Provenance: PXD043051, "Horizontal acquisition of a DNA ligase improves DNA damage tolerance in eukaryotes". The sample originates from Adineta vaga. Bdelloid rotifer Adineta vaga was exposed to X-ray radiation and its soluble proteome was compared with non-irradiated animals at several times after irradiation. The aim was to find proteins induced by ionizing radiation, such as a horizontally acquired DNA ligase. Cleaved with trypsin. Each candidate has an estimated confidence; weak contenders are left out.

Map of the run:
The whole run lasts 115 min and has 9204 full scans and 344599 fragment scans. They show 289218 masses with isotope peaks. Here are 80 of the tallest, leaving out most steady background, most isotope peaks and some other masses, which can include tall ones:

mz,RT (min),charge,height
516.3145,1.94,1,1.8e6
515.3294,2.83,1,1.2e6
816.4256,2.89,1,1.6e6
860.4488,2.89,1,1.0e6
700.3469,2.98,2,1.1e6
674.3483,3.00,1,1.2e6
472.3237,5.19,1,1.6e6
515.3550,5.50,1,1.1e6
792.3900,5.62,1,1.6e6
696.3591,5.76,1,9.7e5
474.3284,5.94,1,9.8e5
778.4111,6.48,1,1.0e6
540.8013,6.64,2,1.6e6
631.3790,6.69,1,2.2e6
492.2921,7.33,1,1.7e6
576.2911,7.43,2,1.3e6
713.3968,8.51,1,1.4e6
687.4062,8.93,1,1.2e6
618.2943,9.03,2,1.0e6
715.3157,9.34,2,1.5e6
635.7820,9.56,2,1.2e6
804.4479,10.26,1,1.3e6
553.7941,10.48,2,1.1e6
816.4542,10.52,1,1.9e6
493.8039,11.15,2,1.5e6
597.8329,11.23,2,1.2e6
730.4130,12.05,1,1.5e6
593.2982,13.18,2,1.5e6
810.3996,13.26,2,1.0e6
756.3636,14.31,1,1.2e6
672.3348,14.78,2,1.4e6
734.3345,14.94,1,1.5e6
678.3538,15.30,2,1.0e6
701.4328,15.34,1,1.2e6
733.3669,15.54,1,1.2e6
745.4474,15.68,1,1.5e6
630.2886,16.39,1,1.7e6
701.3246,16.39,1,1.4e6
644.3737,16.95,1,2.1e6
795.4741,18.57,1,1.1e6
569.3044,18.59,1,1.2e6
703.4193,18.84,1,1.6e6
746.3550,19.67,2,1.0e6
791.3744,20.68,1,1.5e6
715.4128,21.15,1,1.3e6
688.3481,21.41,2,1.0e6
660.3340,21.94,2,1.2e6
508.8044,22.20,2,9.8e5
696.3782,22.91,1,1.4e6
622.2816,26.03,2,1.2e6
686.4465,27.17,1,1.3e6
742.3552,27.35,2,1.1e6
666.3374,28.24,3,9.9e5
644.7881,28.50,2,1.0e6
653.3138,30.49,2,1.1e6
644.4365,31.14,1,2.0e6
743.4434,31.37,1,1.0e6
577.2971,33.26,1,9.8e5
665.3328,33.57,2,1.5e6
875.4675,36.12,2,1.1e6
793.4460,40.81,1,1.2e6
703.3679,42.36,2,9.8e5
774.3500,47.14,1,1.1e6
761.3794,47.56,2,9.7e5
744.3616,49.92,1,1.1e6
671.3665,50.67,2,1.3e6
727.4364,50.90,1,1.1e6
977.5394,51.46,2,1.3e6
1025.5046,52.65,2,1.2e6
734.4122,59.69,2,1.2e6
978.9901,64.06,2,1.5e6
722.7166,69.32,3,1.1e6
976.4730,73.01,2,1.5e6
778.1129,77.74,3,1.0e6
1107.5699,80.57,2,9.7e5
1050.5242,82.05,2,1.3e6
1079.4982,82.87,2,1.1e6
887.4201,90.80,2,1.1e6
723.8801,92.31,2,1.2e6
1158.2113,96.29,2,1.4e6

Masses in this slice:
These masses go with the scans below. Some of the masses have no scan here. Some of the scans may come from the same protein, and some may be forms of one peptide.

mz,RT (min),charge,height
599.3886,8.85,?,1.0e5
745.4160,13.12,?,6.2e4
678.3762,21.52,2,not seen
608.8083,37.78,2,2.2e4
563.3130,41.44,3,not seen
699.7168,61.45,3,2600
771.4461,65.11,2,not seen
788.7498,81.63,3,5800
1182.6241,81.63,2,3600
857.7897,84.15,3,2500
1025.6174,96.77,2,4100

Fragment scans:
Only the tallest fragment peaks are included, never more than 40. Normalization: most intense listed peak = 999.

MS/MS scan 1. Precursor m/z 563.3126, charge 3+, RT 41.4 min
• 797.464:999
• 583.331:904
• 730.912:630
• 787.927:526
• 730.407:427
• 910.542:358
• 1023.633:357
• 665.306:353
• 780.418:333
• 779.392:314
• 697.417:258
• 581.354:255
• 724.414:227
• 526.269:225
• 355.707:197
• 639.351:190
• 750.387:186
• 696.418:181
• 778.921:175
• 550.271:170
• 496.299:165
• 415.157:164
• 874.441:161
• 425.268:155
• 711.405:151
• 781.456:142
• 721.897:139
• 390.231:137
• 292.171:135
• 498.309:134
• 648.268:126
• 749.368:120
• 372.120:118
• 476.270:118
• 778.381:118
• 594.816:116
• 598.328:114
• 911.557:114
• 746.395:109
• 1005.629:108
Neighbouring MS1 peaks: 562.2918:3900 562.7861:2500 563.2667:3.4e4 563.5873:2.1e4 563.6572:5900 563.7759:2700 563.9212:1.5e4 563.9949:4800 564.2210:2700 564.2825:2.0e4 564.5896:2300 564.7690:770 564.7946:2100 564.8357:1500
Marked peaks: y3 425.27; y4 496.30; y5 583.33; y5^2 292.17; y6 696.42; y7 797.46; y8 910.54; y9 1023.63; y13^2 730.41; y14^2 787.93; b6 665.31; b7 778.38; y7-H2O^2 390.23; y9-H2O 1005.63; y13-NH3^2 721.90; y14-H2O^2 778.92; b6-NH3 648.27; b8-NH3 874.44; a7 750.39; internal DNGQ 415.16; y13^2 isotope 730.91
Match: LDNGQHLITLSAHIR (prob. 0.99)

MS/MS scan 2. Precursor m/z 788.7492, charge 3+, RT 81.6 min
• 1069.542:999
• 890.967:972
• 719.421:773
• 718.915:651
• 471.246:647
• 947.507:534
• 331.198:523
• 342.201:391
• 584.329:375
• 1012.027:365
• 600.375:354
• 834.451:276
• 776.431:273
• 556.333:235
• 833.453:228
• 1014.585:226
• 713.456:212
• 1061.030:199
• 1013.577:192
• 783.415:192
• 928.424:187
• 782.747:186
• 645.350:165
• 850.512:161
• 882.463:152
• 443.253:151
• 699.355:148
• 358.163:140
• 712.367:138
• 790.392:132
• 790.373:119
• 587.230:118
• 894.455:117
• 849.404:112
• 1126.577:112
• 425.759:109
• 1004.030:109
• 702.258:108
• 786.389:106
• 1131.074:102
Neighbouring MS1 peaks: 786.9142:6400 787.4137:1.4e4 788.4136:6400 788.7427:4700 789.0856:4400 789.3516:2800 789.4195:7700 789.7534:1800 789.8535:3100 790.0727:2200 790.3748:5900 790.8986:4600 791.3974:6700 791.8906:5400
Marked peaks: y3 331.20; y6 600.38; y7 713.46; y8 850.51; y8^2 425.76; y9 1013.58; y13^2 718.92; y14^2 776.43; y15^2 833.45; y16^2 890.97; y17^2 947.51; y18^2 1012.03; y19^2 1069.54; b3 342.20; b4 471.25; b5 584.33; b6 699.36; b8 928.42; y19-NH3^2 1061.03; a4 443.25; a5 556.33; prec-H2O^3 782.75; internal LDE 358.16; y13^2 isotope 719.42; y9 isotope 1014.59
Match: LLDEIDNDPNIVYHIGLVPSK (prob. 0.90); or LLDELDNDPNLVYHIGLVPSK (prob. 0.10)

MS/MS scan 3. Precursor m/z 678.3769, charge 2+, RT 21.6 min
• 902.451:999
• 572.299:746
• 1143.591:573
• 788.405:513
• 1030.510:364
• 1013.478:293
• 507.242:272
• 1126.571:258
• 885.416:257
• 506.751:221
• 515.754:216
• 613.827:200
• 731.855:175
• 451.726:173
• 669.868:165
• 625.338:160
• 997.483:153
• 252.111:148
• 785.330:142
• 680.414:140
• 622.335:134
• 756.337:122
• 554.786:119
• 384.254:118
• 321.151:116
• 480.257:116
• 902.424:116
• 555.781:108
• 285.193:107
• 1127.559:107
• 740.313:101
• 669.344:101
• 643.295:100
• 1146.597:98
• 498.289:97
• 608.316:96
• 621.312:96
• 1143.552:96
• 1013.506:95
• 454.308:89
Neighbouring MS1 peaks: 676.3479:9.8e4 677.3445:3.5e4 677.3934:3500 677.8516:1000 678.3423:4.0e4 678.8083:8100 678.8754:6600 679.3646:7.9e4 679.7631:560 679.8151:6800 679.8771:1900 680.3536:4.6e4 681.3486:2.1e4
Marked peaks: y5 625.34; y6 788.41; y7 902.45; y7^2 451.73; y8 1030.51; y8^2 515.75; y9 1143.59; y9^2 572.30; b4 454.31; b9^2 555.78; y4-NH3 480.26; y5-NH3 608.32; y7-NH3 885.42; y8-NH3 1013.48; y8-NH3^2 507.24; y9-NH3 1126.57; prec-NH3^2 669.87; internal NH 252.11
Match: IVLQNYQNHVK (prob. 0.99)

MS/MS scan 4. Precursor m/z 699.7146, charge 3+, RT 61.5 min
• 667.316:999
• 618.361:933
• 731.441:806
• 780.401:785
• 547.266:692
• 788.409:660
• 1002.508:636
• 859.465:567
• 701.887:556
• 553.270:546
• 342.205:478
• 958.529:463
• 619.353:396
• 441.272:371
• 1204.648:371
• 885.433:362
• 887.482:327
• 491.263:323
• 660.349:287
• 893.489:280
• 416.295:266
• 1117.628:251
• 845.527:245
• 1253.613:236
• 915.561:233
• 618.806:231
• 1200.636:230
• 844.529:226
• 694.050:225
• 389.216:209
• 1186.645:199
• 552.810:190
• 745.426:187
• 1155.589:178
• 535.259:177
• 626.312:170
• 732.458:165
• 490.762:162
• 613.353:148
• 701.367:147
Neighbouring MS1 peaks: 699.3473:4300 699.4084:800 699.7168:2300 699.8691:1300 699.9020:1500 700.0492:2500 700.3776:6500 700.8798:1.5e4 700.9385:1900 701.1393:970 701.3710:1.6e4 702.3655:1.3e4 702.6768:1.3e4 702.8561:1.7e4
Marked peaks: y3 416.30; y5 618.36; y6 731.44; y7 844.53; y8 915.56; y10 1117.63; y11 1204.65; b5 553.27; b6 667.32; b7 780.40; b8 893.49; b9^2 490.76; b12 1253.61; y11-H2O 1186.65; b5-H2O 535.26; b12-NH3^2 618.81; prec-NH3^3 694.05; y7 isotope 845.53
Match: HLSTNNLLSSDALISDLRK (prob. 0.99)

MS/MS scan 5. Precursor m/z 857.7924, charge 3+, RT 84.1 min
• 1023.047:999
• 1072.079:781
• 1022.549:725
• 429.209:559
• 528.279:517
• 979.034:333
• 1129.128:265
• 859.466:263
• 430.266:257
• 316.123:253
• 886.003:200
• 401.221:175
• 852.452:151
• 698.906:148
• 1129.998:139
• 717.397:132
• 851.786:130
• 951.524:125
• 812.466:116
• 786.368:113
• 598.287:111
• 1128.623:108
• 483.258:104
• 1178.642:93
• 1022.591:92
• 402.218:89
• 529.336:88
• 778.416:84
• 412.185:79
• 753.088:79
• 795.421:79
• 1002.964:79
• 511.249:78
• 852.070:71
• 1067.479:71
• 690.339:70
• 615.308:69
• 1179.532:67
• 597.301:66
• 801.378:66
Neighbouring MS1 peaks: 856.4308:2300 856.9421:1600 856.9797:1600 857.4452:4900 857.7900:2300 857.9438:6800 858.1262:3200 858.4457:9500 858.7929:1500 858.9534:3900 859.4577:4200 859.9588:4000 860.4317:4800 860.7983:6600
Marked peaks: y4 430.27; y5 529.34; y13^2 698.91; y16^2 812.47; y17^2 886.00; y19^2 979.03; y20^2 1022.55; y21^2 1072.08; y22^2 1128.62; b3 316.12; b4 429.21; b5 528.28; b6 615.31; b8 801.38; b4-NH3 412.19; b5-NH3 511.25; b6-H2O 597.30; b6-NH3 598.29; prec-H2O^3 851.79; y20^2 isotope 1023.05; y22^2 isotope 1129.13
Match: NSNIVSGEFGGITQHIGAFIVPVSK (prob. 0.90)

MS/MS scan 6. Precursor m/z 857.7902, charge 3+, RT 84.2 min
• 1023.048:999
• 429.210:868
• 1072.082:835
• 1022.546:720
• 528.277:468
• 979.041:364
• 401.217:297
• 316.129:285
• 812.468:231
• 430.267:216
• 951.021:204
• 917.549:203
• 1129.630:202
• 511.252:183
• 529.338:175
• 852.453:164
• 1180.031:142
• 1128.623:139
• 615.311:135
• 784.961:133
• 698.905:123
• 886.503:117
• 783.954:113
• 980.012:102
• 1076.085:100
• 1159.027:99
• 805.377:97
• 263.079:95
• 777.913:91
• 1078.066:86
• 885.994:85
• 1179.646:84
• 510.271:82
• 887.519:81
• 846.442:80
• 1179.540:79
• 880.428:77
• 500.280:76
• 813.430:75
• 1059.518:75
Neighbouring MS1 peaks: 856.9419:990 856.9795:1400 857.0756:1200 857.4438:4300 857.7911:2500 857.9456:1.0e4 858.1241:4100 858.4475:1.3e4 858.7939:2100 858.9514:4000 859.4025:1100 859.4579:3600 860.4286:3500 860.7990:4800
The same precursor as scan 5 and at about the same time. Recurring here: scan 5's y5, y13^2, y16^2, y17^2, y19^2, y20^2, y21^2 and y22^2.
Marked peaks: y4 430.27; y5 529.34; y9 917.55; y13^2 698.91; y15^2 783.95; y16^2 812.47; y17^2 885.99; y19^2 979.04; y20^2 1022.55; y21^2 1072.08; y22^2 1128.62; b3 316.13; b4 429.21; b5 528.28; b6 615.31; b5-H2O 510.27; b5-NH3 511.25; a4 401.22; y17^2 isotope 886.50; y20^2 isotope 1023.05
Match: NSNIVSGEFGGITQHIGAFIVPVSK (prob. 0.90)

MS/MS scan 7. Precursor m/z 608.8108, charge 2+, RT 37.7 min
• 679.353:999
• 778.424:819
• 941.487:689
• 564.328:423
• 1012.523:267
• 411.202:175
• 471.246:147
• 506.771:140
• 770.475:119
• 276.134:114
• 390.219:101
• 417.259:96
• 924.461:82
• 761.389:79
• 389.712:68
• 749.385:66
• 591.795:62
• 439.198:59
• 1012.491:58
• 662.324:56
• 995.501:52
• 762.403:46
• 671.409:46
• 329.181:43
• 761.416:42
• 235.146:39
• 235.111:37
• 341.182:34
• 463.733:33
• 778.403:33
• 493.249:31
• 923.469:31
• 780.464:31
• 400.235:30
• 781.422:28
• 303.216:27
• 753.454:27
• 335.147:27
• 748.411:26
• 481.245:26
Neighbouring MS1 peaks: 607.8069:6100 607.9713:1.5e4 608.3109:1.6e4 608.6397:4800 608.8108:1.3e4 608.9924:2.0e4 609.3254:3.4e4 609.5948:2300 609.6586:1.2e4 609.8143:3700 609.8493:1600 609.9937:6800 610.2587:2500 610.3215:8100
Marked peaks: y2 303.22; y3 417.26; y4 564.33; y5 679.35; y6 778.42; y6^2 389.71; y7 941.49; y7^2 471.25; y8 1012.52; y8^2 506.77; b3 276.13; b4 439.20; y3-NH3 400.24; y5-NH3 662.32; y6-NH3 761.39; y7-H2O 923.47; y7-NH3 924.46; y8-NH3 995.50; a4 411.20; internal AY 235.11; internal FAYV 481.25
Match: GFAYVDFNKR (prob. 0.99)

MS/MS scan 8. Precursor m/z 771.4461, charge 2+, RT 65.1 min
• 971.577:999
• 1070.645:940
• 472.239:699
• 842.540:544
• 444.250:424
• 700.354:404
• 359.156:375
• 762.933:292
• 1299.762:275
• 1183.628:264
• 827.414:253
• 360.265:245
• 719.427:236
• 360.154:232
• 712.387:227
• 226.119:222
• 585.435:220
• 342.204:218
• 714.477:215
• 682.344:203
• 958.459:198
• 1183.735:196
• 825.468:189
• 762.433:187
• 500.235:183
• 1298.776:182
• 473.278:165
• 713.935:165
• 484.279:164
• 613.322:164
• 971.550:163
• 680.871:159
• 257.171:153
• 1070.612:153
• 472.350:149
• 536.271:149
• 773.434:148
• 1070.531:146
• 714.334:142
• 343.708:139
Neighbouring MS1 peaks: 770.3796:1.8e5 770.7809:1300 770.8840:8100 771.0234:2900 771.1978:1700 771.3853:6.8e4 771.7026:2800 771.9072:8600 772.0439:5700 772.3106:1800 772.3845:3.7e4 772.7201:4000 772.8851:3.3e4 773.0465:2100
Marked peaks: y4 472.35; y5 585.44; y6 714.48; y7 842.54; y8 971.58; y9 1070.65; y10 1183.74; y11 1298.78; y12^2 713.94; b3 359.16; b4 472.24; b6 700.35; b9 1070.53; b10 1183.63; b2-H2O 226.12; b6-H2O 682.34; prec-H2O^2 762.43; prec-NH3^2 762.93; internal IVE 342.20; internal QELL 484.28; internal EQEL 500.24
Match: DKDIVEQELLIVK (prob. 0.99)

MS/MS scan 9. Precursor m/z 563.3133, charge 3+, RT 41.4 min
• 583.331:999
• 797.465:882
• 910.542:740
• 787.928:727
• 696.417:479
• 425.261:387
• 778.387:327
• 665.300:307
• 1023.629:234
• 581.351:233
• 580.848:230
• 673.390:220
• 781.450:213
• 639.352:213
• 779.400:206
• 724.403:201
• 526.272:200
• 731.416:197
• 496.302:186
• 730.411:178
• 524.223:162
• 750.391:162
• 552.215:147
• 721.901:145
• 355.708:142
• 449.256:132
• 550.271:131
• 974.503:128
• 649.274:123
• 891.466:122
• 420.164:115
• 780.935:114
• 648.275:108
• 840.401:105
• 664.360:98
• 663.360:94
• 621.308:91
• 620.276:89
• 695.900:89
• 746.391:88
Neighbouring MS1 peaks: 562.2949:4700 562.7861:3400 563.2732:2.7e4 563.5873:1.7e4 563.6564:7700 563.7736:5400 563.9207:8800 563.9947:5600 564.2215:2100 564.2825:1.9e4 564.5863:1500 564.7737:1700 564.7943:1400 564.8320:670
Same precursor as scan 1 and at about the same time. Shared peaks include that scan's y4, y5, y6, y7, y8, y9, y13^2 and y14^2.
Marked peaks: y3 425.26; y4 496.30; y5 583.33; y6 696.42; y7 797.47; y8 910.54; y9 1023.63; y10^2 580.85; y12^2 673.39; y13^2 730.41; y14^2 787.93; b6 665.30; b7 778.39; b8 891.47; y13-NH3^2 721.90; y14-NH3^2 779.40; b6-NH3 648.28; b9-H2O 974.50; a7 750.39; y10^2 isotope 581.35
Match: LDNGQHLITLSAHIR (prob. 0.99)

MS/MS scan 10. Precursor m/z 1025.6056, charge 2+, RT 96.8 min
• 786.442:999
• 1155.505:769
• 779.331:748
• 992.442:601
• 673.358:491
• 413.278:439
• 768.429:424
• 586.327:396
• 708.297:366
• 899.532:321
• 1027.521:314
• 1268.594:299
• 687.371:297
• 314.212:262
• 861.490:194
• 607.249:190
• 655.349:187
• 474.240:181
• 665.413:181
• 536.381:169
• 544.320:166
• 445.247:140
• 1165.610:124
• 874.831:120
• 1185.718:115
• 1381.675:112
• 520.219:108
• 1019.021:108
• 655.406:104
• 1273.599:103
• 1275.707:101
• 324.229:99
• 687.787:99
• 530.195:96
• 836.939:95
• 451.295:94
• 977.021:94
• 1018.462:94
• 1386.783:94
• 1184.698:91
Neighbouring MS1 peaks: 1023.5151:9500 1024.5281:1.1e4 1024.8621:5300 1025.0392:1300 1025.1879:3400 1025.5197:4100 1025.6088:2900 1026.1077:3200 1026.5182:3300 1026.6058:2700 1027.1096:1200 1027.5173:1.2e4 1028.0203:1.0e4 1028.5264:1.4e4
Marked peaks: y7 861.49; y9^2 544.32; y10 1184.70; b3 324.23; b5 536.38; b6 665.41
Match: LPILVENSPLISIQC[+57.0215]LLK (prob. 0.90)

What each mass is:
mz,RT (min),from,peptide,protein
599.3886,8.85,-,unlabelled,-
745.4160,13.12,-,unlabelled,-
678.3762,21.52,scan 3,IVLQNYQNHVK,Tr-type G domain-containing protein (A0A815RLB1)
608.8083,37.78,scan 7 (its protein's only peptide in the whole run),GFAYVDFNKR,RRM domain-containing protein (A0A814SRG2) (rests on one peptide)
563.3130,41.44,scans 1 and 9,LDNGQHLITLSAHIR,a variant or close relative of Uncharacterized protein (A0A815HIU3)
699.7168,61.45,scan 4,HLSTNNLLSSDALISDLRK,Tr-type G domain-containing protein (A0A815RLB1)
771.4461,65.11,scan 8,DKDIVEQELLIVK,Tr-type G domain-containing protein (A0A815RLB1)
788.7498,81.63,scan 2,LLDEIDNDPNIVYHIGLVPSK,CCR4-NOT transcription complex subunit 11 (A0A818RXS8)
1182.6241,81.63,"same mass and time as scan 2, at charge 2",LLDEIDNDPNIVYHIGLVPSK,CCR4-NOT transcription complex subunit 11 (A0A818RXS8)
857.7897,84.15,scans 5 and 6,NSNIVSGEFGGITQHIGAFIVPVSK,Tr-type G domain-containing protein (A0A815RLB1)
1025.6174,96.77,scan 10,LPILVENSPLISIQC[+57.0215]LLK,CCR4-NOT transcription complex subunit 11 (A0A818RXS8)

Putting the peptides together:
- Scans 2 and 10: 2 peptides of CCR4-NOT transcription complex subunit 11 (IZO911_LOCUS18891, A0A818RXS8, Adineta steineri). These scans cover residues 301-339 of its 482 residues.
- Scans 3, 4, 5, 6 and 8: 4 peptides of Tr-type G domain-containing protein (XAT740_LOCUS38334, A0A815RLB1, Adineta ricciae). These scans cover residues 287-305, 372-382, 522-534 and 791-815 of its 971 residues.